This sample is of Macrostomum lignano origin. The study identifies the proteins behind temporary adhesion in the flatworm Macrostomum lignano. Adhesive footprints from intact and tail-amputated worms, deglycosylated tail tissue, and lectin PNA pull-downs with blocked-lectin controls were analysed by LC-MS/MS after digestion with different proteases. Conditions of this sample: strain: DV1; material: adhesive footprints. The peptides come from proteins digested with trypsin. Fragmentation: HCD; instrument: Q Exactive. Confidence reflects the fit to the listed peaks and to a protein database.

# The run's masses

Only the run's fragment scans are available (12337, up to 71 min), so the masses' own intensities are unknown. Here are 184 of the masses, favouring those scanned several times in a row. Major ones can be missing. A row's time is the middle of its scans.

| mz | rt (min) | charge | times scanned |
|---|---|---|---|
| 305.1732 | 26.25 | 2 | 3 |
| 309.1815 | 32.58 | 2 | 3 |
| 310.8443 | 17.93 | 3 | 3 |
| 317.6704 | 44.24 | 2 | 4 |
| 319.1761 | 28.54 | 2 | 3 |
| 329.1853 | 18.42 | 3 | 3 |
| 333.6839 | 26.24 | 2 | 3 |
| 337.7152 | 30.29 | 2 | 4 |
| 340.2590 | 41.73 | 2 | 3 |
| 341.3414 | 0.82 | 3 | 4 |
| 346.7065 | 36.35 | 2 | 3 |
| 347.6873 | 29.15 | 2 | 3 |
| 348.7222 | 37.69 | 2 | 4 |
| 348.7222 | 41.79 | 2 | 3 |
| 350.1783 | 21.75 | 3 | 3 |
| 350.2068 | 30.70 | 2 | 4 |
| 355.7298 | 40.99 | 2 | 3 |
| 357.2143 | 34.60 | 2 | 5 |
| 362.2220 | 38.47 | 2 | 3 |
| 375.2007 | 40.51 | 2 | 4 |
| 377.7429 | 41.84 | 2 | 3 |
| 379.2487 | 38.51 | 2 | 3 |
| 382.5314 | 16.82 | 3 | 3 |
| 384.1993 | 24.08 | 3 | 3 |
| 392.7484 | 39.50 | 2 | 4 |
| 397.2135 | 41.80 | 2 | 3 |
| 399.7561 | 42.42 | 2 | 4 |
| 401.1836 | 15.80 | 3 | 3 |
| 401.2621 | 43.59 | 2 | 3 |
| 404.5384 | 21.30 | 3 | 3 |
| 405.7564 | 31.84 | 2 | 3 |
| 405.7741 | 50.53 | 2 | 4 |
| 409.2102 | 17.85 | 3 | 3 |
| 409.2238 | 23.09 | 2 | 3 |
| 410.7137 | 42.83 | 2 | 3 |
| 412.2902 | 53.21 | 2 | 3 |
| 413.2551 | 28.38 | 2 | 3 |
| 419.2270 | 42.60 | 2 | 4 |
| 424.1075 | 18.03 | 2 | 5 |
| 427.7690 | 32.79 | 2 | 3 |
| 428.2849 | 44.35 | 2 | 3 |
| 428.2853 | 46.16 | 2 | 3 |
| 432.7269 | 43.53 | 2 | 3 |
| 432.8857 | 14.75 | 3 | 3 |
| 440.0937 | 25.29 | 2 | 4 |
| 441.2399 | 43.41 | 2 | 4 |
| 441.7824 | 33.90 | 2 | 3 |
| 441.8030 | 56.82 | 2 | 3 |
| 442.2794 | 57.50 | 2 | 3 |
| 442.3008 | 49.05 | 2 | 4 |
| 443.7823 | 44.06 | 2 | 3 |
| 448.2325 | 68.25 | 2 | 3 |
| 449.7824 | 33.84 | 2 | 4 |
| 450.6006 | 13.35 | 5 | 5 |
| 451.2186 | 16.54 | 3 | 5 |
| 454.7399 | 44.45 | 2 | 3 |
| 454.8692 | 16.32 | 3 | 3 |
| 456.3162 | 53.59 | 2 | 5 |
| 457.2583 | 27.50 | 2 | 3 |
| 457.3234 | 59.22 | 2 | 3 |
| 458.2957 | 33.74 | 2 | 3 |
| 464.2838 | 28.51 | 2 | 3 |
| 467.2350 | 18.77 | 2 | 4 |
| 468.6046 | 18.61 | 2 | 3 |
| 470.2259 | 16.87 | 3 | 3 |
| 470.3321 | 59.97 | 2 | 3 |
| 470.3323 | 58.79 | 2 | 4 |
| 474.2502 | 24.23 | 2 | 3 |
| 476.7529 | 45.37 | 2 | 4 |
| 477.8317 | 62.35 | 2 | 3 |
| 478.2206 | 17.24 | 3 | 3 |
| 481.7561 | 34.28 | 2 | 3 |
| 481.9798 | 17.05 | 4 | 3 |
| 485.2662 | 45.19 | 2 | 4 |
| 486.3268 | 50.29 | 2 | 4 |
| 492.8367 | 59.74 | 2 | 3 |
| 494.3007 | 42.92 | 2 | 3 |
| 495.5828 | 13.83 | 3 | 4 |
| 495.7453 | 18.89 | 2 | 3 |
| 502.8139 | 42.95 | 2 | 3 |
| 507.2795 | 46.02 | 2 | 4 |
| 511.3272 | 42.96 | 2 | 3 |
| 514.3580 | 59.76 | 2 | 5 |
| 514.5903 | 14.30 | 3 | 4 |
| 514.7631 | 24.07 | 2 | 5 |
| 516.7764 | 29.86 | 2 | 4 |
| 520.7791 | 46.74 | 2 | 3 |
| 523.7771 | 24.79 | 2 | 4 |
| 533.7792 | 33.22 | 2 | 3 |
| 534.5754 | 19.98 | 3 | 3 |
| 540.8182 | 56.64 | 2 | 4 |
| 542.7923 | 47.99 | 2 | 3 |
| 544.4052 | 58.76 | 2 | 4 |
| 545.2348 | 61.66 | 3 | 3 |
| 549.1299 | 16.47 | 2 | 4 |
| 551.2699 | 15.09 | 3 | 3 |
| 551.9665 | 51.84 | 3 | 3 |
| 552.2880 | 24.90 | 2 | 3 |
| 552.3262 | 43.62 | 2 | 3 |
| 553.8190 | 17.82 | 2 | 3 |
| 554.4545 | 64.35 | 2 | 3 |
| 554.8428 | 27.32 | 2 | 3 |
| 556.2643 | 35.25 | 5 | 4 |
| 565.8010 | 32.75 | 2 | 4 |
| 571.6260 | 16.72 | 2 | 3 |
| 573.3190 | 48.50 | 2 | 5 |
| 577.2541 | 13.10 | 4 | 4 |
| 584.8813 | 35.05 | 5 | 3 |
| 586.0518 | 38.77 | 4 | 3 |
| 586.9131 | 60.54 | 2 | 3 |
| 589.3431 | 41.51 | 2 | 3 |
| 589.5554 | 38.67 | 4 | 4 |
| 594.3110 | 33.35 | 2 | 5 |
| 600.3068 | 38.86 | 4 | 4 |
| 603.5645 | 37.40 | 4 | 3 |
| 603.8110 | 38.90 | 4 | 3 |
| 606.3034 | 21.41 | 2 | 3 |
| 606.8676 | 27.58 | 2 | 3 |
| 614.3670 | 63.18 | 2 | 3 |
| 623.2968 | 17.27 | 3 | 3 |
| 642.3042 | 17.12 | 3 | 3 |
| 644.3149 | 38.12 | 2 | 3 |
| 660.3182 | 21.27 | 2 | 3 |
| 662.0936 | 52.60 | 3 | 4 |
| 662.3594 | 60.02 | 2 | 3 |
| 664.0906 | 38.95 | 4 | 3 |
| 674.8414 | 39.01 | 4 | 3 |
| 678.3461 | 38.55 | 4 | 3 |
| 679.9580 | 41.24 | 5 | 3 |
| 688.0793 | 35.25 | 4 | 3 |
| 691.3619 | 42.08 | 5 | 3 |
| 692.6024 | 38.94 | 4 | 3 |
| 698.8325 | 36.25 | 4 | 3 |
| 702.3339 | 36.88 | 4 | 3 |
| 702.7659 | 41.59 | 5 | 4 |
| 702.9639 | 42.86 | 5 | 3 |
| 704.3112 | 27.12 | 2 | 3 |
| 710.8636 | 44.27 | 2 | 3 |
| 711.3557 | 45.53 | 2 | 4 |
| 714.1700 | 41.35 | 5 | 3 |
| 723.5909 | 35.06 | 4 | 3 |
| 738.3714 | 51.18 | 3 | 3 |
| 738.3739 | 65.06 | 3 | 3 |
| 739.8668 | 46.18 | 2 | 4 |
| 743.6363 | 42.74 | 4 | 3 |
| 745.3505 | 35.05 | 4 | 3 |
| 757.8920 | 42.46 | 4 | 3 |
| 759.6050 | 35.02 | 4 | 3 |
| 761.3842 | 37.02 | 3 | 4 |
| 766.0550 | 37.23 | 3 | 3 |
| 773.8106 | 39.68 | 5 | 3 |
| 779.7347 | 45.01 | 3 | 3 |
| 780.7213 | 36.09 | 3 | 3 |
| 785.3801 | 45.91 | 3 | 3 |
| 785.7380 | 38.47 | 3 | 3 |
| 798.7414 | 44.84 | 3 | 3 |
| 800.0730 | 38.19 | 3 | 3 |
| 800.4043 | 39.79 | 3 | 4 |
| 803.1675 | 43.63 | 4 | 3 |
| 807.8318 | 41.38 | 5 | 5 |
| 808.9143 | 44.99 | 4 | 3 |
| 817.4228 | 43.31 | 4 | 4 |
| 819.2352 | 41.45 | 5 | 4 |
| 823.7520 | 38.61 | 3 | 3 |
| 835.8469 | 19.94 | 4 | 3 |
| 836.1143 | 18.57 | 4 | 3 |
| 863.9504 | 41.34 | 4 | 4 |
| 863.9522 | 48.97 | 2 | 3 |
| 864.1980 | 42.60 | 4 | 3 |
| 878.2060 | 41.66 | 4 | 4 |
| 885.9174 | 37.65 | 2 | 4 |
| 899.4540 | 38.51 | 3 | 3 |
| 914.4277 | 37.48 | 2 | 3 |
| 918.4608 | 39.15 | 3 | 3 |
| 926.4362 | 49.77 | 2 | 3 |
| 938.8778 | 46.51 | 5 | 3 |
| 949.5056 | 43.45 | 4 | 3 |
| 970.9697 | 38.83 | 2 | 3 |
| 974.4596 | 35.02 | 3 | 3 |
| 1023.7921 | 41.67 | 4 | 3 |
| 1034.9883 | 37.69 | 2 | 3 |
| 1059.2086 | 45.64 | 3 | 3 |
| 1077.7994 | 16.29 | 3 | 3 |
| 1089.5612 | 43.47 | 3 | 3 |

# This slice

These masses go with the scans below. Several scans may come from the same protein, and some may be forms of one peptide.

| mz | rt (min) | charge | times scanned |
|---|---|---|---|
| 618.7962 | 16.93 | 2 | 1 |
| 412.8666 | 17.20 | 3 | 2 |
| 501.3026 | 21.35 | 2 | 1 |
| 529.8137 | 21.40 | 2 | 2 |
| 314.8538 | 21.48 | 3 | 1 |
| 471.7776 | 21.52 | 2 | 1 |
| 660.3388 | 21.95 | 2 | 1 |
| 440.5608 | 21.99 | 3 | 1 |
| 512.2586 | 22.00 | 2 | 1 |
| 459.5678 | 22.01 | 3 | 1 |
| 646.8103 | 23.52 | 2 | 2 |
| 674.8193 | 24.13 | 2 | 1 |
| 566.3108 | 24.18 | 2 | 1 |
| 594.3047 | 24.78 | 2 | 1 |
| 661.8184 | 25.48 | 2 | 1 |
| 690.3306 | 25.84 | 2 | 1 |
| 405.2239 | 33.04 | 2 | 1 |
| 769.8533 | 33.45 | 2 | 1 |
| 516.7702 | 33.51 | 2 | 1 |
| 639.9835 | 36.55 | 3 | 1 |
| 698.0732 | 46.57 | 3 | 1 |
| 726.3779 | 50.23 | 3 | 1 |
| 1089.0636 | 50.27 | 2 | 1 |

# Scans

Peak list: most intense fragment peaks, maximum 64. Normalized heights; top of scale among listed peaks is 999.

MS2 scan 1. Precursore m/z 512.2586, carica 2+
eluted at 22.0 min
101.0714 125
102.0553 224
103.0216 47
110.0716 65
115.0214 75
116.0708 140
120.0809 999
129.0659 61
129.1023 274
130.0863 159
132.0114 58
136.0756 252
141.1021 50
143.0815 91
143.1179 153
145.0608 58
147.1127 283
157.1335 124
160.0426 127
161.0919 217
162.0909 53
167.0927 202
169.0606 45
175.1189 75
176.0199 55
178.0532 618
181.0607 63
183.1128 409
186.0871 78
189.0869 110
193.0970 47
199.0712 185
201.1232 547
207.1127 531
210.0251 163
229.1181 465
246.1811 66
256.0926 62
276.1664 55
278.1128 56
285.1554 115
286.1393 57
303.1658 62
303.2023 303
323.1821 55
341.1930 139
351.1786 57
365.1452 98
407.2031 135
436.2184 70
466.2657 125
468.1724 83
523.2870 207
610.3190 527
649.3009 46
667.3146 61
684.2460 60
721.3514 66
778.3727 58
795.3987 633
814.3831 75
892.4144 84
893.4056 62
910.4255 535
Likeliest peptide: LDGQSGYGVK
Estimated confidence: confident
From: VWFD domain-containing protein (A0A1I8GGF5)
Peak assignments: 101.0714 is imm Q; 129.1023 is y1-H2O+; 130.0863 is y1-NH3+; 136.0756 is imm Y; 147.1127 is y1+; 201.1232 is a2+; 229.1181 is b2+; 246.1811 is y2+; 278.1128 is int GYG; 286.1393 is b3+; 303.2023 is y3+; 365.1452 is int SGYG; 466.2657 is y4+; 523.2870 is y5+; 610.3190 is y6+; 721.3514 is y7-NH3+; 778.3727 is y8-NH3+; 795.3987 is y8+; 892.4144 is y9-H2O+; 893.4056 is y9-NH3+; 910.4255 is y9+

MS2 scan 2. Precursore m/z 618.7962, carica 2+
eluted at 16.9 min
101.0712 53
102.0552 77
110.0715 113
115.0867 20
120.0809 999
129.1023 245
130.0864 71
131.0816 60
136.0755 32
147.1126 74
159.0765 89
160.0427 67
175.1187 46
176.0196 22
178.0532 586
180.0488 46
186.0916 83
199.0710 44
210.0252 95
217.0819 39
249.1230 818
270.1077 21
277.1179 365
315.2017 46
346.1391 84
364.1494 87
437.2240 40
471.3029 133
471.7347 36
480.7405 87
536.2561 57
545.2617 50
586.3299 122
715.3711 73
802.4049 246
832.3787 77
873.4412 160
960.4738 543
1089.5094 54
Likeliest peptide: FESASEDRPAK
Estimated confidence: confident
From: VWFD domain-containing protein (A0A1I8GGF5)
Peak assignments: 102.0552 is imm E; 120.0809 is imm F; 129.1023 is y1-H2O+; 130.0864 is y1-NH3+; 131.0816 is int SA-CO; 147.1126 is y1+; 159.0765 is int SA; 199.0710 is int ES-H2O; 217.0819 is int ES; 249.1230 is a2+; 277.1179 is b2+; 315.2017 is y3+; 346.1391 is b3-H2O+; 364.1494 is b3+; 437.2240 is y8++; 471.3029 is y4+; 471.7347 is y9-H2O++; 480.7405 is y9++; 536.2561 is y10-H2O++; 545.2617 is y10++; 586.3299 is y5+; 715.3711 is y6+; 802.4049 is y7+; 873.4412 is y8+; 960.4738 is y9+; 1089.5094 is y10+

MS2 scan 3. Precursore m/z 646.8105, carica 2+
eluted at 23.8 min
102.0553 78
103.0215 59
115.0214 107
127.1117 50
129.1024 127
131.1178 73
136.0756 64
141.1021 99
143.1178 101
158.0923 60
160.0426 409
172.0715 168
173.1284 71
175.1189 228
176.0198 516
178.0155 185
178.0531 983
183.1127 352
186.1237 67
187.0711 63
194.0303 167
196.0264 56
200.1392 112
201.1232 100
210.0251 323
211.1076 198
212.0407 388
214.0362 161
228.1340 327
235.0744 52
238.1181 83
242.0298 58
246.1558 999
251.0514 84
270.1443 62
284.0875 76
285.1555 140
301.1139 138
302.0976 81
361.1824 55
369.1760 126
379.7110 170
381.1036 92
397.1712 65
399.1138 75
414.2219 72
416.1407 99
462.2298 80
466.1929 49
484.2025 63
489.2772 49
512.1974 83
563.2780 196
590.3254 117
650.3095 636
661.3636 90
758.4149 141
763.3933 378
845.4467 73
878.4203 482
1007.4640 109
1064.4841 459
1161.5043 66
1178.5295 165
Likeliest peptide: INGEDLSTTDAR picked at isotope +1
Estimated confidence: confident
From: VWFD domain-containing protein (A0A1I8GGF5)
Peak assignments: 102.0553 is imm E; 158.0923 is y1-NH3+; 172.0715 is int NG; 173.1284 is int LS-CO; 175.1189 is y1+; 183.1127 is int LS-H2O; 187.0711 is int GE; 200.1392 is a2+; 201.1232 is int LS; 211.1076 is b2-NH3+; 228.1340 is b2+; 246.1558 is y2+; 284.0875 is int GED-H2O; 285.1555 is b3+; 301.1139 is int NGE; 302.0976 is int GED; 361.1824 is y3+; 397.1712 is b4-NH3+; 416.1407 is int NGED; 462.2298 is y4+; 512.1974 is b5-NH3+; 563.2780 is y5+; 650.3095 is y6+; 763.3933 is y7+; 878.4203 is y8+; 1007.4640 is y9+; 1064.4841 is y10+; 1161.5043 is y11-NH3+; 1178.5295 is y11+

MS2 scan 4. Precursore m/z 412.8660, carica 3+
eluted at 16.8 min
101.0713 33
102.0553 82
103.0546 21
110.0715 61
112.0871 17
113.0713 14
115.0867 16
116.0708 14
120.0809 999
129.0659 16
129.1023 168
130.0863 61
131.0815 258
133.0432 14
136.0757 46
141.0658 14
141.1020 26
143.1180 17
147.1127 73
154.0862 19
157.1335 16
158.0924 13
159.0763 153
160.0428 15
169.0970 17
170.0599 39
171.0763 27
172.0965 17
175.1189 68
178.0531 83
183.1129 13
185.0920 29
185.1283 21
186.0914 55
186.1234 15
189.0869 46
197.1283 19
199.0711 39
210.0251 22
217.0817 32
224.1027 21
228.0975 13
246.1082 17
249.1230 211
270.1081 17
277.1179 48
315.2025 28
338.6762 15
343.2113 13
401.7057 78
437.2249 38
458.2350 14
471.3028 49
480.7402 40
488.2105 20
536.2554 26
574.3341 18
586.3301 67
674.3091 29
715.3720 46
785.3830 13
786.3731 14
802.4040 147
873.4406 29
Same neutral mass as scan 2, in a different charge state and at about the same time. Shared peaks include scan 2's y3+, y4+, y5+, y6+, y7+, y8+, y8++ and y9++.
Likeliest peptide: FESASEDRPAK
Estimated confidence: confident
From: VWFD domain-containing protein (A0A1I8GGF5)
Peak assignments: 102.0553 is imm E; 112.0871 is imm R-NH3; 120.0809 is imm F; 129.1023 is y1-H2O+; 130.0863 is y1-NH3+; 131.0815 is int SA-CO; 141.0658 is int SA-H2O; 141.1020 is int PA-CO; 147.1127 is y1+; 159.0763 is int SA; 169.0970 is int PA; 189.0869 is int ES-CO; 199.0711 is int ES-H2O; 217.0817 is int ES; 228.0975 is int SAS-H2O; 246.1082 is int SAS; 249.1230 is a2+; 277.1179 is b2+; 315.2025 is y3+; 401.7057 is y7++; 437.2249 is y8++; 471.3028 is y4+; 480.7402 is y9++; 488.2105 is int SEDR; 536.2554 is y10-H2O++; 586.3301 is y5+; 715.3720 is y6+; 785.3830 is y7-NH3+; 802.4040 is y7+; 873.4406 is y8+

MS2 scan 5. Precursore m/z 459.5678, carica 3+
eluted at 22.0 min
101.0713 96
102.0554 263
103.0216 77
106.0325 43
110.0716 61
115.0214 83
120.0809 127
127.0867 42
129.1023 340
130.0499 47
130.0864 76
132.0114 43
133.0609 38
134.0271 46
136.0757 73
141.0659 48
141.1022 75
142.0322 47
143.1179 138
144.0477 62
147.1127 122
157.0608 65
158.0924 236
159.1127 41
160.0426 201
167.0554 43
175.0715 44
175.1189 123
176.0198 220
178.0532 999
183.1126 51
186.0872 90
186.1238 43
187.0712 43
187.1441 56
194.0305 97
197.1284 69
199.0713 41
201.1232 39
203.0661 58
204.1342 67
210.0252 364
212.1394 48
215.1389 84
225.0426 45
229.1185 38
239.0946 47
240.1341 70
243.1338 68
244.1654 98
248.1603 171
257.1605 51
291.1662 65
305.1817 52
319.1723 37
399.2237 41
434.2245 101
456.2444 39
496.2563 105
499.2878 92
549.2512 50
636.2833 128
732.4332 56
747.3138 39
Likeliest peptide: [+57.0215]-AKIEIESDGETK
Estimated confidence: likely
Alternative assignments: AK[+57.0215]IEIESDGETK (unlikely)
From: VWFD domain-containing protein (A0A1I8GGF5), if the peptide is right
Peak assignments (best match): 101.0713 is a1+; 102.0554 is imm E; 120.0809 is b2-H2O++; 129.1023 is y1-H2O+; 130.0864 is y1-NH3+; 147.1127 is y1+; 240.1341 is b2-NH3+; 248.1603 is y2+; 257.1605 is b2+; 434.2245 is y4+; 499.2878 is b4+; 549.2512 is y5+; 636.2833 is y6+; 747.3138 is y7-H2O+

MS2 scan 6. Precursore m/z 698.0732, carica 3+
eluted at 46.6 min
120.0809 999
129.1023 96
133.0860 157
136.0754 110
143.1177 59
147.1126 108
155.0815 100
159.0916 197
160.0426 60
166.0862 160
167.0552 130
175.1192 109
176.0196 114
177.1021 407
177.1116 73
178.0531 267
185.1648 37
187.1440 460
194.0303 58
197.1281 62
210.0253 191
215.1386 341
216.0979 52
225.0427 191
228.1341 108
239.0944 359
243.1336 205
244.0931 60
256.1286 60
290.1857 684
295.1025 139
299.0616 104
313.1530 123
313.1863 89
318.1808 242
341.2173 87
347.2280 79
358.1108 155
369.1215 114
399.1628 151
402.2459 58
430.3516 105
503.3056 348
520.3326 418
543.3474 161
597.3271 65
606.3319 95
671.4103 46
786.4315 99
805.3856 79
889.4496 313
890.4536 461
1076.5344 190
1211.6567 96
Likeliest peptide: ELIVQLALPGTGIDQPVSLK picked at isotope +1
Estimated confidence: probable
From: VWFD domain-containing protein (A0A1I8GGF5)
Peak assignments: 129.1023 is y1-H2O+; 147.1126 is y1+; 215.1386 is a2+; 243.1336 is b2+; 347.2280 is y3+; 543.3474 is y5+; 597.3271 is y12-H2O++; 606.3319 is y12++; 671.4103 is y6+; 786.4315 is y7+; 1211.6567 is y12+

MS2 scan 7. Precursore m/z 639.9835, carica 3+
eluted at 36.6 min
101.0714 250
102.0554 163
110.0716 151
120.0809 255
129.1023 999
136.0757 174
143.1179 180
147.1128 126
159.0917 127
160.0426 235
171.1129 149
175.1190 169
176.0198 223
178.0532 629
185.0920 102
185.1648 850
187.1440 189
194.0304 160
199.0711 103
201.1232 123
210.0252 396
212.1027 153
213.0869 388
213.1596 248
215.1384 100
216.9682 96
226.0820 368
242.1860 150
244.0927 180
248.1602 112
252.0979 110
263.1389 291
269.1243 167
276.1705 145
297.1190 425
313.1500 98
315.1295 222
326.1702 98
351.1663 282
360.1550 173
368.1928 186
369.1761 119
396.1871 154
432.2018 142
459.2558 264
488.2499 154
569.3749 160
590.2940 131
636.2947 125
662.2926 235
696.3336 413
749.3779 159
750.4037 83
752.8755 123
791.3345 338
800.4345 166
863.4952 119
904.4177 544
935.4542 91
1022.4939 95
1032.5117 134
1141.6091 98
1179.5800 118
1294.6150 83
Likeliest peptide: ENAVLPDFKLETEC[+57.0215]PR
Estimated confidence: confident
From: VWFD domain-containing protein (A0A1I8GGF5)
Peak assignments: 102.0554 is a1+; 120.0809 is imm F; 175.1190 is y1+; 226.0820 is b2-H2O+; 244.0927 is b2+; 297.1190 is b3-H2O+; 315.1295 is b3+; 326.1702 is int LPD; 360.1550 is int PDF; 396.1871 is b4-H2O+; 432.2018 is y3+; 488.2499 is int PDFK; 590.2940 is y9++; 662.2926 is y5+; 696.3336 is y11++; 752.8755 is y12++; 791.3345 is y6+; 904.4177 is y7+; 1032.5117 is y8+; 1179.5800 is y9+; 1294.6150 is y10+

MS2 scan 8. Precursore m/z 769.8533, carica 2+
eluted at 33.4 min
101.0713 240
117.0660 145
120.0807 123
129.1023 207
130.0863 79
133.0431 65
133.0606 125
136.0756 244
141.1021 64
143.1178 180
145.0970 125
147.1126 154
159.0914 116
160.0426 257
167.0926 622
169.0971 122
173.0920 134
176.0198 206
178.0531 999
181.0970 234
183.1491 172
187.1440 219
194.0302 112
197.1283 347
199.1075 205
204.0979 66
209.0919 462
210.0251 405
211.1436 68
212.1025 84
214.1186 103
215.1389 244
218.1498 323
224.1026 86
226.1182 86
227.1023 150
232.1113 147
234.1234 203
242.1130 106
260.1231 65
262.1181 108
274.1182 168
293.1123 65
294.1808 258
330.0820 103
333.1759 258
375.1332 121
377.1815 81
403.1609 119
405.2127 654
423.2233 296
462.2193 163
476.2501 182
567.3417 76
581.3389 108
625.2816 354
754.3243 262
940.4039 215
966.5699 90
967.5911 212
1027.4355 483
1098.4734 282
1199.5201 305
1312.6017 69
Likeliest peptide: EPITASWEYEDAK
Estimated confidence: confident
From: VWFD domain-containing protein (A0A1I8GGF5)
Peak assignments: 129.1023 is y1-H2O+; 130.0863 is y1-NH3+; 136.0756 is imm Y; 147.1126 is y1+; 159.0914 is imm W; 199.1075 is a2+; 209.0919 is b2-H2O+; 218.1498 is y2+; 227.1023 is b2+; 242.1130 is int TAS-H2O; 260.1231 is int TAS; 333.1759 is y3+; 403.1609 is int SWE; 423.2233 is b4-H2O+; 462.2193 is y4+; 625.2816 is y5+; 754.3243 is y6+; 940.4039 is y7+; 1027.4355 is y8+; 1098.4734 is y9+; 1199.5201 is y10+; 1312.6017 is y11+

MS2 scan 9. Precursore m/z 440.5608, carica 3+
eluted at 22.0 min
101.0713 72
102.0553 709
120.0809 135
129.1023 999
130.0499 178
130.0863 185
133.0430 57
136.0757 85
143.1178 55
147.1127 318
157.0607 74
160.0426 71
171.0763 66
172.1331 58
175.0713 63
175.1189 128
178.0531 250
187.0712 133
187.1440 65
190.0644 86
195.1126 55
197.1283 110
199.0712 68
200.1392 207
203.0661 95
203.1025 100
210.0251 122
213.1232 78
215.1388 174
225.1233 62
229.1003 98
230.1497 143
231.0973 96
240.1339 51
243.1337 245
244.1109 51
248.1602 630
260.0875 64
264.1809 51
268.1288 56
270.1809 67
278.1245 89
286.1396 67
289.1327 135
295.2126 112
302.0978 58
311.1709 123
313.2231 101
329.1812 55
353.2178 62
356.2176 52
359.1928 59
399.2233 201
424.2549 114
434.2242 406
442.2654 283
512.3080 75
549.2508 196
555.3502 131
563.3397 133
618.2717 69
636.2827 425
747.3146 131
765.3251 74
Likeliest peptide: AKIEIESDGETK
Estimated confidence: confident
From: VWFD domain-containing protein (A0A1I8GGF5)
Peak assignments: 102.0553 is imm E; 129.1023 is y1-H2O+; 130.0863 is y1-NH3+; 147.1127 is y1+; 200.1392 is b2+; 213.1232 is b4-NH3++; 230.1497 is y2-H2O+; 248.1602 is y2+; 260.0875 is int SDG; 295.2126 is b3-H2O+; 302.0978 is int DGE; 313.2231 is b3+; 356.2176 is int IEI; 359.1928 is y3-H2O+; 424.2549 is b4-H2O+; 434.2242 is y4+; 442.2654 is b4+; 549.2508 is y5+; 555.3502 is b5+; 618.2717 is y6-H2O+; 636.2827 is y6+; 747.3146 is y7-H2O+; 765.3251 is y7+

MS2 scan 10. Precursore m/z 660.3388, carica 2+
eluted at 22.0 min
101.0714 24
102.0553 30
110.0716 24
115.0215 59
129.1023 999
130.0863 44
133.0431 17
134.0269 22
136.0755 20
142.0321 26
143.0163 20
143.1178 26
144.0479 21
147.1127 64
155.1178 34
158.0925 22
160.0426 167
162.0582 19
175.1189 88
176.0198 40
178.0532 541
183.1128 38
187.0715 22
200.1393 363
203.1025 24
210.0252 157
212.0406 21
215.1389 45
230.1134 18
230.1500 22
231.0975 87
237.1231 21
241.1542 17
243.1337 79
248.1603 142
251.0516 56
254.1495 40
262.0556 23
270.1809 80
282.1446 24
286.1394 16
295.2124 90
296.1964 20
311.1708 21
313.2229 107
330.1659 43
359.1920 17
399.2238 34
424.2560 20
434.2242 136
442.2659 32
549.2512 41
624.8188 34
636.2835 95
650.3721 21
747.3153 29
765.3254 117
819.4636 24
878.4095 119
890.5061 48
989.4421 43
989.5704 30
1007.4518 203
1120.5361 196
The same neutral mass as scan 9, at another charge and at about the same time. Recurring here: that scan's b3+, b4+, y1+, y2+, y4+, y5+, y6+ and y7+.
Likeliest peptide: AKIEIESDGETK
Estimated confidence: confident
From: VWFD domain-containing protein (A0A1I8GGF5)
Peak assignments: 102.0553 is imm E; 129.1023 is y1-H2O+; 130.0863 is y1-NH3+; 147.1127 is y1+; 183.1128 is b2-NH3+; 200.1393 is b2+; 230.1500 is y2-H2O+; 248.1603 is y2+; 295.2124 is b3-H2O+; 296.1964 is b3-NH3+; 313.2229 is b3+; 330.1659 is int IES; 359.1920 is y3-H2O+; 424.2560 is b4-H2O+; 434.2242 is y4+; 442.2659 is b4+; 549.2512 is y5+; 624.8188 is y11++; 636.2835 is y6+; 747.3153 is y7-H2O+; 765.3254 is y7+; 878.4095 is y8+; 989.4421 is y9-H2O+; 1007.4518 is y9+; 1120.5361 is y10+

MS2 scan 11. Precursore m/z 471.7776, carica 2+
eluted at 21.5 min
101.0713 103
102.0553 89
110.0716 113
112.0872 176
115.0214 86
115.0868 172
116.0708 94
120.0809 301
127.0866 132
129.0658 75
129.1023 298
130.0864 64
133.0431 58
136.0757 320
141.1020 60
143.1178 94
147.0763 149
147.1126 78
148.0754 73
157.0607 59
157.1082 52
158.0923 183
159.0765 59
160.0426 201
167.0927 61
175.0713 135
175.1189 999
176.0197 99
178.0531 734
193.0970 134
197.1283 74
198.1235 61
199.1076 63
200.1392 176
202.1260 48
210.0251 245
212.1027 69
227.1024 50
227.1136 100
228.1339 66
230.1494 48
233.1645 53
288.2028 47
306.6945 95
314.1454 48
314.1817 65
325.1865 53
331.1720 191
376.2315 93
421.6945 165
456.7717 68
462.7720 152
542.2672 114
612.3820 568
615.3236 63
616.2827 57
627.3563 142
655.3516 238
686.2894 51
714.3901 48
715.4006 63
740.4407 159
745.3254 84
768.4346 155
Likeliest peptide: SSRPNLLR
Estimated confidence: confident
From: VWFD domain-containing protein (A0A1I8GGF5)
Peak assignments: 112.0872 is imm R-NH3; 147.0763 is a2+; 157.0607 is b2-H2O+; 157.1082 is y1-H2O+; 158.0923 is y1-NH3+; 175.0713 is b2+; 175.1189 is y1+; 288.2028 is y2+; 306.6945 is y5++; 314.1454 is b3-NH3+; 325.1865 is int PNL; 331.1720 is b3+; 376.2315 is y6-NH3++; 462.7720 is p-H2O++; 542.2672 is b5+; 612.3820 is y5+; 627.3563 is a6+; 655.3516 is b6+; 740.4407 is a7+; 768.4346 is b7+

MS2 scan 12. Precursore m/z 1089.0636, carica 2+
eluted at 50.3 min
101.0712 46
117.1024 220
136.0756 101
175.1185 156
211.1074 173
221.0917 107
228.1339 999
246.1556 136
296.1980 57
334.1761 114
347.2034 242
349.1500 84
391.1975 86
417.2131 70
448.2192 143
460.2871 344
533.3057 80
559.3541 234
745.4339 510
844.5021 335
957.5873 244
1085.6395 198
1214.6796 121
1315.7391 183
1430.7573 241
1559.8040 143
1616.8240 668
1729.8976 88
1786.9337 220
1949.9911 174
Likeliest peptide: VQYGLGEDTEQIVWVLTAR
Estimated confidence: confident
From: VWFD domain-containing protein (A0A1I8GGF5)
Peak assignments: 101.0712 is imm Q; 136.0756 is imm Y; 175.1185 is y1+; 211.1074 is b2-NH3+; 221.0917 is int YG; 228.1339 is b2+; 246.1556 is y2+; 334.1761 is int YGL; 347.2034 is y3+; 349.1500 is int QYG; 391.1975 is b3+; 448.2192 is b4+; 460.2871 is y4+; 559.3541 is y5+; 745.4339 is y6+; 844.5021 is y7+; 957.5873 is y8+; 1085.6395 is y9+; 1214.6796 is y10+; 1315.7391 is y11+; 1430.7573 is y12+; 1559.8040 is y13+; 1616.8240 is y14+; 1729.8976 is y15+; 1786.9337 is y16+; 1949.9911 is y17+

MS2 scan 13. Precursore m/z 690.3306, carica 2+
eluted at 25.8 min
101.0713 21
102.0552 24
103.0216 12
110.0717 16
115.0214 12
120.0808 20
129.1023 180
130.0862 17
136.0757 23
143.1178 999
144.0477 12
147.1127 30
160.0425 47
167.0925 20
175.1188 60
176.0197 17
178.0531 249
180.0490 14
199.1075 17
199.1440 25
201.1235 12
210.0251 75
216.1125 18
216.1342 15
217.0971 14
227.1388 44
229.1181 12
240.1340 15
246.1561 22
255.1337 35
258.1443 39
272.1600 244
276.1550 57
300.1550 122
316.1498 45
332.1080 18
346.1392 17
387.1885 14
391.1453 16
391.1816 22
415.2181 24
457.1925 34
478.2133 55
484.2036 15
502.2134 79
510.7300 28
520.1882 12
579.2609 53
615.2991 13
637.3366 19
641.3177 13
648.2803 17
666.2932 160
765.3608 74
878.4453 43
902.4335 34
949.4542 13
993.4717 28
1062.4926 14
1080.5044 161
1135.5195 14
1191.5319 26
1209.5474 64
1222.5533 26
Likeliest peptide: [+57.0215]-IESDLVSTSDEK
Estimated confidence: likely
From: VWFD domain-containing protein (A0A1I8GGF5), if the peptide is right
Peak assignments: 102.0552 is imm E; 129.1023 is y1-H2O+; 130.0862 is y1-NH3+; 143.1178 is a1+; 147.1127 is y1+; 201.1235 is int DL-CO; 229.1181 is int DL; 258.1443 is y2-H2O+; 272.1600 is a2+; 276.1550 is y2+; 300.1550 is b2+; 316.1498 is int SDL; 332.1080 is int ESD; 387.1885 is b3+; 391.1453 is int STSD; 391.1816 is y3+; 415.2181 is int SDLV; 478.2133 is y4+; 484.2036 is b4-H2O+; 502.2134 is b4+; 579.2609 is y5+; 615.2991 is b5+; 648.2803 is y6-H2O+; 666.2932 is y6+; 765.3608 is y7+; 878.4453 is y8+; 993.4717 is y9+; 1062.4926 is y10-H2O+; 1080.5044 is y10+; 1191.5319 is y11-H2O+; 1209.5474 is y11+

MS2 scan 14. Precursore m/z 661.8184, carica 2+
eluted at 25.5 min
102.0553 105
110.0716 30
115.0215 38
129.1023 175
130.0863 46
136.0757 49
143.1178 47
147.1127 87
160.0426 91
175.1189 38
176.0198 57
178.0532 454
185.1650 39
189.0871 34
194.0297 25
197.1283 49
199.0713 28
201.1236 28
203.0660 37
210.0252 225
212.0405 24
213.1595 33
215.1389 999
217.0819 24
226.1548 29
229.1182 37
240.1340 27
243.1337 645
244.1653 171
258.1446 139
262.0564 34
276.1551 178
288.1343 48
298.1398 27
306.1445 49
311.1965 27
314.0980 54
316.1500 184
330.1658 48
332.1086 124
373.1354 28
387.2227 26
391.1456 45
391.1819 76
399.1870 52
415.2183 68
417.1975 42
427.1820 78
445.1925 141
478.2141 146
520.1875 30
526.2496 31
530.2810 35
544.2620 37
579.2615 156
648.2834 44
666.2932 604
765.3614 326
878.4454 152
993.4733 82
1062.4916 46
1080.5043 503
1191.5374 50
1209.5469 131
Likeliest peptide: IESDLVSTSDEK
Estimated confidence: confident
From: VWFD domain-containing protein (A0A1I8GGF5)
Peak assignments: 102.0553 is imm E; 129.1023 is y1-H2O+; 130.0863 is y1-NH3+; 147.1127 is y1+; 185.1650 is int LV-CO; 189.0871 is int ST; 199.0713 is int ES-H2O; 201.1236 is int DL-CO; 203.0660 is int SD; 213.1595 is int LV; 215.1389 is a2+; 217.0819 is int ES; 229.1182 is int DL; 243.1337 is b2+; 258.1446 is y2-H2O+; 276.1551 is y2+; 298.1398 is int SDL-H2O; 314.0980 is int ESD-H2O; 316.1500 is int SDL; 330.1658 is b3+; 332.1086 is int ESD; 391.1456 is int STSD; 391.1819 is y3+; 415.2183 is int SDLV; 417.1975 is a4+; 427.1820 is b4-H2O+; 445.1925 is b4+; 478.2141 is y4+; 579.2615 is y5+; 648.2834 is y6-H2O+; 666.2932 is y6+; 765.3614 is y7+; 878.4454 is y8+; 993.4733 is y9+; 1062.4916 is y10-H2O+; 1080.5043 is y10+; 1191.5374 is y11-H2O+; 1209.5469 is y11+

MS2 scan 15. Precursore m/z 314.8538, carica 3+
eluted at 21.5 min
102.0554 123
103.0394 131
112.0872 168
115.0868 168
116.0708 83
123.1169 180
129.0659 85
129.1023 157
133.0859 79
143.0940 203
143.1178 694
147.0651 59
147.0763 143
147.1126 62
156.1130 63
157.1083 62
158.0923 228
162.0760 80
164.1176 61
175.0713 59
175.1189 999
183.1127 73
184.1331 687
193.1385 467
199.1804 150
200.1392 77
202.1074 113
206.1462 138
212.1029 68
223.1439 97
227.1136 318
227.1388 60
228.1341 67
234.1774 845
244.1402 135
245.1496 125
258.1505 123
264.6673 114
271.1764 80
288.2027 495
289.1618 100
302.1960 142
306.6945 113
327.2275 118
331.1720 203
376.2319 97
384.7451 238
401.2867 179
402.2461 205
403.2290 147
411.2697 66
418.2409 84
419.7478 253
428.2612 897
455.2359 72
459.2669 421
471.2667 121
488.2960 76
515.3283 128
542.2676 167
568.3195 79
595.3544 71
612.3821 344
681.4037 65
Same neutral mass as scan 11, at another charge and at about the same time. Shared peaks include that scan's b2+, b3+, b5+, y1+, y2+, y5+ and y5++.
Likeliest peptide: SSRPNLLR
Estimated confidence: confident
From: VWFD domain-containing protein (A0A1I8GGF5)
Peak assignments: 112.0872 is imm R-NH3; 147.0763 is a2+; 157.1083 is y1-H2O+; 158.0923 is y1-NH3+; 175.0713 is b2+; 175.1189 is y1+; 271.1764 is y2-NH3+; 288.2027 is y2+; 306.6945 is y5++; 331.1720 is b3+; 376.2319 is y6-NH3++; 384.7451 is y6++; 401.2867 is y3+; 419.7478 is y7-NH3++; 428.2612 is y7++; 455.2359 is int SRPN; 515.3283 is y4+; 542.2676 is b5+; 595.3544 is y5-NH3+; 612.3821 is y5+

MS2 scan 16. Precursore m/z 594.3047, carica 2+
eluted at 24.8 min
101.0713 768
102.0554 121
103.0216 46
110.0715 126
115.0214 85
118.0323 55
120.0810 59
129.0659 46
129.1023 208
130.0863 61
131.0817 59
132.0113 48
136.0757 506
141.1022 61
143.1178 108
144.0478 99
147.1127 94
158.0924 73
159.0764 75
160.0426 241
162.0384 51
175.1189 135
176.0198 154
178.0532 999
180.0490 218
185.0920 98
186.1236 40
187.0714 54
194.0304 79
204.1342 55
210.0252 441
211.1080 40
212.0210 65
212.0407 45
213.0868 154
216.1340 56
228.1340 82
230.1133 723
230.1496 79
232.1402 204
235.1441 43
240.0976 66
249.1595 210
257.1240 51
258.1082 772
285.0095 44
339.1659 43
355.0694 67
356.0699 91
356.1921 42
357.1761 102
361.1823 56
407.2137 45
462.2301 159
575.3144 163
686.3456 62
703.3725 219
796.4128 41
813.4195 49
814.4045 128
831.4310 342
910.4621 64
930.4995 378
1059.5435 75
Likeliest peptide: [+57.0215]-AEVQQLTEGR
Estimated confidence: likely
Alternative assignments: AE[+57.0215]VQQLTEGR (unlikely)
From: VWFD domain-containing protein (A0A1I8GGF5), if the peptide is right
Peak assignments (best match): 101.0713 is a1+; 102.0554 is imm E; 129.0659 is b1+; 158.0924 is y1-NH3+; 159.0764 is int EG-CO; 175.1189 is y1+; 187.0714 is int EG; 228.1340 is int VQ; 230.1133 is a2+; 232.1402 is y2+; 240.0976 is b2-H2O+; 257.1240 is int QQ; 258.1082 is b2+; 339.1659 is b3-H2O+; 356.1921 is int VQQ; 357.1761 is b3+; 361.1823 is y3+; 407.2137 is y7-H2O++; 462.2301 is y4+; 575.3144 is y5+; 686.3456 is y6-NH3+; 703.3725 is y6+; 813.4195 is y7-H2O+; 814.4045 is y7-NH3+; 831.4310 is y7+; 930.4995 is y8+; 1059.5435 is y9+

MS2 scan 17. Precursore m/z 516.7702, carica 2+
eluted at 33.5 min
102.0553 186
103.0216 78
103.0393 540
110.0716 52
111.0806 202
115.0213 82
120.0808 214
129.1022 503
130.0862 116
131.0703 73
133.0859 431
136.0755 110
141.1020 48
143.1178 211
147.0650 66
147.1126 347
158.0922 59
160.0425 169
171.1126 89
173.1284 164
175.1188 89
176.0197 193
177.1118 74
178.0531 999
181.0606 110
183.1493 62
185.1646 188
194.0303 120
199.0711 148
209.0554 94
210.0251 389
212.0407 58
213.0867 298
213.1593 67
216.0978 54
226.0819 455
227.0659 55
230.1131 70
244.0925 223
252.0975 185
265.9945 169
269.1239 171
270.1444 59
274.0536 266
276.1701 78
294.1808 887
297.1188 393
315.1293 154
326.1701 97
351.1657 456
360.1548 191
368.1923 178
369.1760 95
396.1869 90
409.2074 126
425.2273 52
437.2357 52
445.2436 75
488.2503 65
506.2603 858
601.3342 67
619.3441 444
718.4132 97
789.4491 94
Relative to scan 7, this peptide measures about 885.40 Da lighter. Shared peaks include that scan's b2+ and b3+. Moved by the same mass: that scan's y8+ to 147.1126 (y1+ here), y9+ to 294.1808 (y2+ here), y10+ to 409.2074 (y3+ here).
Likeliest peptide: ENAVLPDFK
Estimated confidence: confident
From: VWFD domain-containing protein (A0A1I8GGF5)
Peak assignments: 102.0553 is a1+; 120.0808 is imm F; 129.1022 is y1-H2O+; 130.0862 is y1-NH3+; 147.1126 is y1+; 216.0978 is a2+; 226.0819 is b2-H2O+; 227.0659 is b2-NH3+; 244.0925 is b2+; 276.1701 is y2-H2O+; 294.1808 is y2+; 297.1188 is b3-H2O+; 315.1293 is b3+; 326.1701 is int LPD; 360.1548 is int PDF; 396.1869 is b4-H2O+; 409.2074 is y3+; 488.2503 is y4-H2O+; 506.2603 is y4+; 601.3342 is y5-H2O+; 619.3441 is y5+; 718.4132 is y6+; 789.4491 is y7+

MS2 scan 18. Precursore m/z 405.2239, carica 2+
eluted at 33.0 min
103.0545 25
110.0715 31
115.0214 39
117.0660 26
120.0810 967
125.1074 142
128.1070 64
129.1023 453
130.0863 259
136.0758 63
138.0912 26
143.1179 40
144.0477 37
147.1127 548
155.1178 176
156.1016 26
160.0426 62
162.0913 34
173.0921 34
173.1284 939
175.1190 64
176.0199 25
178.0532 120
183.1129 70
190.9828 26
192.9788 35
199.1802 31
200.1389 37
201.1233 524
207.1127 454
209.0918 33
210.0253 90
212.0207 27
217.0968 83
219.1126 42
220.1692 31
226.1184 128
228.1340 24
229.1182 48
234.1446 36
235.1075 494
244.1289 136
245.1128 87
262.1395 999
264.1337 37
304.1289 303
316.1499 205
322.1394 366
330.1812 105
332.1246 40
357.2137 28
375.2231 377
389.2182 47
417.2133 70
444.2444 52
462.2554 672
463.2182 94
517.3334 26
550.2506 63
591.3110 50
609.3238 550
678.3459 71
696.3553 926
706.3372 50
Likeliest peptide: LSFSLDK
Estimated confidence: confident
From: VWFD domain-containing protein (A0A1I8GGF5)
Peak assignments: 120.0810 is imm F; 129.1023 is y1-H2O+; 130.0863 is y1-NH3+; 147.1127 is y1+; 173.1284 is a2+; 183.1129 is b2-H2O+; 201.1233 is b2+; 207.1127 is int SF-CO; 217.0968 is int SF-H2O; 229.1182 is int LD; 235.1075 is int SF; 244.1289 is y2-H2O+; 245.1128 is y2-NH3+; 262.1395 is y2+; 304.1289 is int SFS-H2O; 316.1499 is int SLD; 322.1394 is int SFS; 330.1812 is b3-H2O+; 357.2137 is y3-H2O+; 375.2231 is y3+; 417.2133 is b4-H2O+; 444.2444 is y4-H2O+; 462.2554 is y4+; 463.2182 is int FSLD; 591.3110 is y5-H2O+; 609.3238 is y5+; 678.3459 is y6-H2O+; 696.3553 is y6+

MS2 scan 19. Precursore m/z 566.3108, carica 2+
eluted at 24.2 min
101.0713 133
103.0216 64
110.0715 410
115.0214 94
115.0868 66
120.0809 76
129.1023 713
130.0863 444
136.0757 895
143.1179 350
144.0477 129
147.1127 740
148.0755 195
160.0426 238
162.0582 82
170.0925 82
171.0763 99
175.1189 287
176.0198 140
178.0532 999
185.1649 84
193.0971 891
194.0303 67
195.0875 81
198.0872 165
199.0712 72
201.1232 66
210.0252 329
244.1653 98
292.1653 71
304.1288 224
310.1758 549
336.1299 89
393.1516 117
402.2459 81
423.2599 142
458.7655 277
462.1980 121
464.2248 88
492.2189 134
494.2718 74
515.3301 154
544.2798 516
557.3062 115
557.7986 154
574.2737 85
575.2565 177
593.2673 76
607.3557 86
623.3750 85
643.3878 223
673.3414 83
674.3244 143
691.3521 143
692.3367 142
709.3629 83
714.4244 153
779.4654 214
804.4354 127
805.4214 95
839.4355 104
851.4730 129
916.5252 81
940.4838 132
Likeliest peptide: QSHGVTVLYK
Estimated confidence: confident
From: VWFD domain-containing protein (A0A1I8GGF5)
Peak assignments: 101.0713 is a1+; 110.0715 is imm H; 129.1023 is y1-H2O+; 130.0863 is y1-NH3+; 136.0757 is imm Y; 147.1127 is y1+; 195.0875 is int HG; 198.0872 is b2-H2O+; 199.0712 is b2-NH3+; 201.1232 is int VT; 292.1653 is y2-H2O+; 310.1758 is y2+; 336.1299 is b3-NH3+; 393.1516 is b4-NH3+; 423.2599 is y3+; 458.7655 is y8++; 492.2189 is b5-NH3+; 557.3062 is p-H2O++; 557.7986 is p-NH3++; 593.2673 is b6-NH3+; 623.3750 is y5+; 691.3521 is b7-H2O+; 692.3367 is b7-NH3+; 709.3629 is b7+; 779.4654 is y7+; 804.4354 is b8-H2O+; 805.4214 is b8-NH3+; 916.5252 is y8+

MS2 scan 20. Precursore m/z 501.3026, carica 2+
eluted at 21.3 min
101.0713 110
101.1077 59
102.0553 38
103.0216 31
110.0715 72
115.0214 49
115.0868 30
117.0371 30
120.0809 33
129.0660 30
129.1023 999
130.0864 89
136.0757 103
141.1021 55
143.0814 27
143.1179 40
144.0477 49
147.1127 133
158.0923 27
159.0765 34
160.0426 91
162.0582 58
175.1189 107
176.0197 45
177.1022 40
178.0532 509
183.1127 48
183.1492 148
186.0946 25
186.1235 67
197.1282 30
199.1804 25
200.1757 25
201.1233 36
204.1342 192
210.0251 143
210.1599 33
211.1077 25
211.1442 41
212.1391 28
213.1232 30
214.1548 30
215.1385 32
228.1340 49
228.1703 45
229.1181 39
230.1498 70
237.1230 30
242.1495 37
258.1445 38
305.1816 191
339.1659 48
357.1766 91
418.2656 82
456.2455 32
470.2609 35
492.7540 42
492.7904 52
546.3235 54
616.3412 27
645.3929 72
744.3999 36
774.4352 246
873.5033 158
Likeliest peptide: KVEVQITGK
Estimated confidence: confident
From: VWFD domain-containing protein (A0A1I8GGF5)
Peak assignments: 101.0713 is imm Q; 101.1077 is a1+; 102.0553 is imm E; 129.1023 is y1-H2O+; 130.0864 is y1-NH3+; 147.1127 is y1+; 186.1235 is y2-H2O+; 200.1757 is a2+; 201.1233 is y4-NH3++; 204.1342 is y2+; 210.1599 is b2-H2O+; 211.1442 is b2-NH3+; 228.1703 is b2+; 305.1816 is y3+; 339.1659 is int EVQ-H2O; 357.1766 is int EVQ; 418.2656 is y4+; 456.2455 is int VEVQ; 470.2609 is int EVQI; 492.7904 is p-NH3++; 546.3235 is y5+; 645.3929 is y6+; 774.4352 is y7+; 873.5033 is y8+

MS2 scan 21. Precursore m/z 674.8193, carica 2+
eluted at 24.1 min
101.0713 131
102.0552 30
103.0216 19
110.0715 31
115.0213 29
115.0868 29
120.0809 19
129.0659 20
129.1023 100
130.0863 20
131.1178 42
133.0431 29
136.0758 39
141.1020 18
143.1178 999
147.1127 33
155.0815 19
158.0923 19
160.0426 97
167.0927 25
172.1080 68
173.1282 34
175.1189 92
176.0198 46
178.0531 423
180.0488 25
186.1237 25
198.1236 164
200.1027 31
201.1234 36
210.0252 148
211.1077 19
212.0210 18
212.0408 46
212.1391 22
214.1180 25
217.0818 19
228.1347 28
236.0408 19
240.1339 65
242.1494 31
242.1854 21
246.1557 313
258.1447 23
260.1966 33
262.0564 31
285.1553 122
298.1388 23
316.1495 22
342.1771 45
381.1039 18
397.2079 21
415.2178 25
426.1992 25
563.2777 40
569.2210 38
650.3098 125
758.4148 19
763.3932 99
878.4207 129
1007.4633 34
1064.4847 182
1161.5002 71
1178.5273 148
Likeliest peptide: [+57.0215]-INGEDLSTTDAR
Estimated confidence: probable
From: VWFD domain-containing protein (A0A1I8GGF5)
Peak assignments: 102.0552 is imm E; 143.1178 is a1+; 158.0923 is y1-NH3+; 173.1282 is int LS-CO; 175.1189 is y1+; 201.1234 is int LS; 217.0818 is int TD; 246.1557 is y2+; 285.1553 is b2+; 298.1388 is int DLS-H2O; 316.1495 is int DLS; 342.1771 is b3+; 563.2777 is y5+; 569.2210 is b5-NH3+; 650.3098 is y6+; 763.3932 is y7+; 878.4207 is y8+; 1007.4633 is y9+; 1064.4847 is y10+; 1161.5002 is y11-NH3+; 1178.5273 is y11+

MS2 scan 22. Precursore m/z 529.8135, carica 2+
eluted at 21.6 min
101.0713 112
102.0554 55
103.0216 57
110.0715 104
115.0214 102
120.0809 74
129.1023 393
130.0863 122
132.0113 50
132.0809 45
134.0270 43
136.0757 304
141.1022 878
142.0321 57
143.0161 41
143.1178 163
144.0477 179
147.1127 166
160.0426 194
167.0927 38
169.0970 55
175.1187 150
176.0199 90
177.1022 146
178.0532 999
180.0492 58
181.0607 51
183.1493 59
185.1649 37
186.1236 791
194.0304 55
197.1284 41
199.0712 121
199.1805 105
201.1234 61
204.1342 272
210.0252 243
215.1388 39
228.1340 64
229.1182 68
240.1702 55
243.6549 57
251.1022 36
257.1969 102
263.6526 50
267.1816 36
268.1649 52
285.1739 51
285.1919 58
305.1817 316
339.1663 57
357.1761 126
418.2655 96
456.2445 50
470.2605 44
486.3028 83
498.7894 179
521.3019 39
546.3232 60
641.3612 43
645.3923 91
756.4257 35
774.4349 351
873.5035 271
Against scan 20, the neutral mass is about 57.02 Da heavier. The peaks in common include scan 20's y1+, y2+, y3+, y4+, y5+, y6+, y7+ and y8+. Shifted by that mass: that scan's b2+ to 285.1919.
Likeliest peptide: [+57.0215]-KVEVQITGK
Estimated confidence: likely
Alternative assignments: K[+57.0215]VEVQITGK (unlikely)
From: VWFD domain-containing protein (A0A1I8GGF5)
Peak assignments (best match): 101.0713 is imm Q; 102.0554 is imm E; 129.1023 is y1-H2O+; 130.0863 is y1-NH3+; 147.1127 is y1+; 186.1236 is b1+; 201.1234 is y4-NH3++; 204.1342 is y2+; 257.1969 is a2+; 267.1816 is b2-H2O+; 268.1649 is b2-NH3+; 285.1919 is b2+; 305.1817 is y3+; 339.1663 is int EVQ-H2O; 357.1761 is int EVQ; 418.2655 is y4+; 456.2445 is int VEVQ; 470.2605 is int EVQI; 521.3019 is p-NH3++; 546.3232 is y5+; 641.3612 is b5+; 645.3923 is y6+; 756.4257 is y7-H2O+; 774.4349 is y7+; 873.5035 is y8+

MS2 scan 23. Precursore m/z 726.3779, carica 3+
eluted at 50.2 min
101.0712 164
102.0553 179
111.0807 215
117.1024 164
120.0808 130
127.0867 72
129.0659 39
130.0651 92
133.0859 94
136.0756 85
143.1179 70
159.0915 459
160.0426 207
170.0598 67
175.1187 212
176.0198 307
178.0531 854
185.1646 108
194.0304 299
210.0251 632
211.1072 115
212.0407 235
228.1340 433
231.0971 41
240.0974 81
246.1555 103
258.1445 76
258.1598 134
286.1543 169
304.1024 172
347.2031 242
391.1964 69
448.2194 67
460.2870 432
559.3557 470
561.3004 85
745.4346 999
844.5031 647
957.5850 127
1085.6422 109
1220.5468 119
Same neutral mass as scan 12, in a different charge state and at about the same time. Shared peaks include that scan's y2+, y3+, y4+, y5+, y6+, y7+, y8+ and y9+.
Likeliest peptide: VQYGLGEDTEQIVWVLTAR
Estimated confidence: confident
From: VWFD domain-containing protein (A0A1I8GGF5)
Peak assignments: 101.0712 is imm Q; 102.0553 is imm E; 136.0756 is imm Y; 159.0915 is imm W; 175.1187 is y1+; 211.1072 is b2-NH3+; 228.1340 is b2+; 231.0971 is int TE; 246.1555 is y2+; 258.1598 is int VW-CO; 286.1543 is int VW; 347.2031 is y3+; 391.1964 is b3+; 448.2194 is b4+; 460.2870 is y4+; 559.3557 is y5+; 561.3004 is b5+; 745.4346 is y6+; 844.5031 is y7+; 957.5850 is y8+; 1085.6422 is y9+; 1220.5468 is b11+

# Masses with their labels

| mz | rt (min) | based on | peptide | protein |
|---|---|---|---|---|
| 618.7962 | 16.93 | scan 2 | FESASEDRPAK | VWFD domain-containing protein (A0A1I8GGF5) |
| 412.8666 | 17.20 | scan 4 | FESASEDRPAK | VWFD domain-containing protein (A0A1I8GGF5) |
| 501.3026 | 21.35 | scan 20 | KVEVQITGK | VWFD domain-containing protein (A0A1I8GGF5) |
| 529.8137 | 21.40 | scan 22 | [+57.0215]-KVEVQITGK (site uncertain) | VWFD domain-containing protein (A0A1I8GGF5) |
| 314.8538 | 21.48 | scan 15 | SSRPNLLR | VWFD domain-containing protein (A0A1I8GGF5) |
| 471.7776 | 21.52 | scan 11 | SSRPNLLR | VWFD domain-containing protein (A0A1I8GGF5) |
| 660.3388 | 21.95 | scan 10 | AKIEIESDGETK | VWFD domain-containing protein (A0A1I8GGF5) |
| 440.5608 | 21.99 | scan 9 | AKIEIESDGETK | VWFD domain-containing protein (A0A1I8GGF5) |
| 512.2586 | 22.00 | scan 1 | LDGQSGYGVK | VWFD domain-containing protein (A0A1I8GGF5) |
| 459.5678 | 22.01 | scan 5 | [+57.0215]-AKIEIESDGETK (uncertain) | VWFD domain-containing protein (A0A1I8GGF5), if the peptide is right |
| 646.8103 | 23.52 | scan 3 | INGEDLSTTDAR picked at isotope +1 | VWFD domain-containing protein (A0A1I8GGF5) |
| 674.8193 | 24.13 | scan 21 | [+57.0215]-INGEDLSTTDAR | VWFD domain-containing protein (A0A1I8GGF5) |
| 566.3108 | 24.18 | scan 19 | QSHGVTVLYK | VWFD domain-containing protein (A0A1I8GGF5) |
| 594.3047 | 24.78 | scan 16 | [+57.0215]-AEVQQLTEGR (uncertain) | VWFD domain-containing protein (A0A1I8GGF5), if the peptide is right |
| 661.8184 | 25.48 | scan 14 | IESDLVSTSDEK | VWFD domain-containing protein (A0A1I8GGF5) |
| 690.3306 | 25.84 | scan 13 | [+57.0215]-IESDLVSTSDEK (uncertain) | VWFD domain-containing protein (A0A1I8GGF5), if the peptide is right |
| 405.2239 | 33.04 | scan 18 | LSFSLDK | VWFD domain-containing protein (A0A1I8GGF5) |
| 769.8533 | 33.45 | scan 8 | EPITASWEYEDAK | VWFD domain-containing protein (A0A1I8GGF5) |
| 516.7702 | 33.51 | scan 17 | ENAVLPDFK | VWFD domain-containing protein (A0A1I8GGF5) |
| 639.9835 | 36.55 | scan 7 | ENAVLPDFKLETEC[+57.0215]PR | VWFD domain-containing protein (A0A1I8GGF5) |
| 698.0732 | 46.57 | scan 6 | ELIVQLALPGTGIDQPVSLK picked at isotope +1 | VWFD domain-containing protein (A0A1I8GGF5) |
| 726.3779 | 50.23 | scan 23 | VQYGLGEDTEQIVWVLTAR | VWFD domain-containing protein (A0A1I8GGF5) |
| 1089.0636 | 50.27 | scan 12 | VQYGLGEDTEQIVWVLTAR | VWFD domain-containing protein (A0A1I8GGF5) |

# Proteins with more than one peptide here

- Scans 1, 2, 3, 4, 6, 7, 8, 9, 10, 11, 12, 14, 15, 17, 18, 19, 20, 21, 22 and 23: 14 peptides of VWFD domain-containing protein (A0A1I8GGF5). These scans cover residues 2160-2172, 2225-2236, 2254-2261, 2345-2356, 2418-2437, 2451-2469, 2525-2555, 2562-2579, 2598-2613 and 2641-2650 of its 3924 residues. Scans 5, 13 and 16 may belong here too.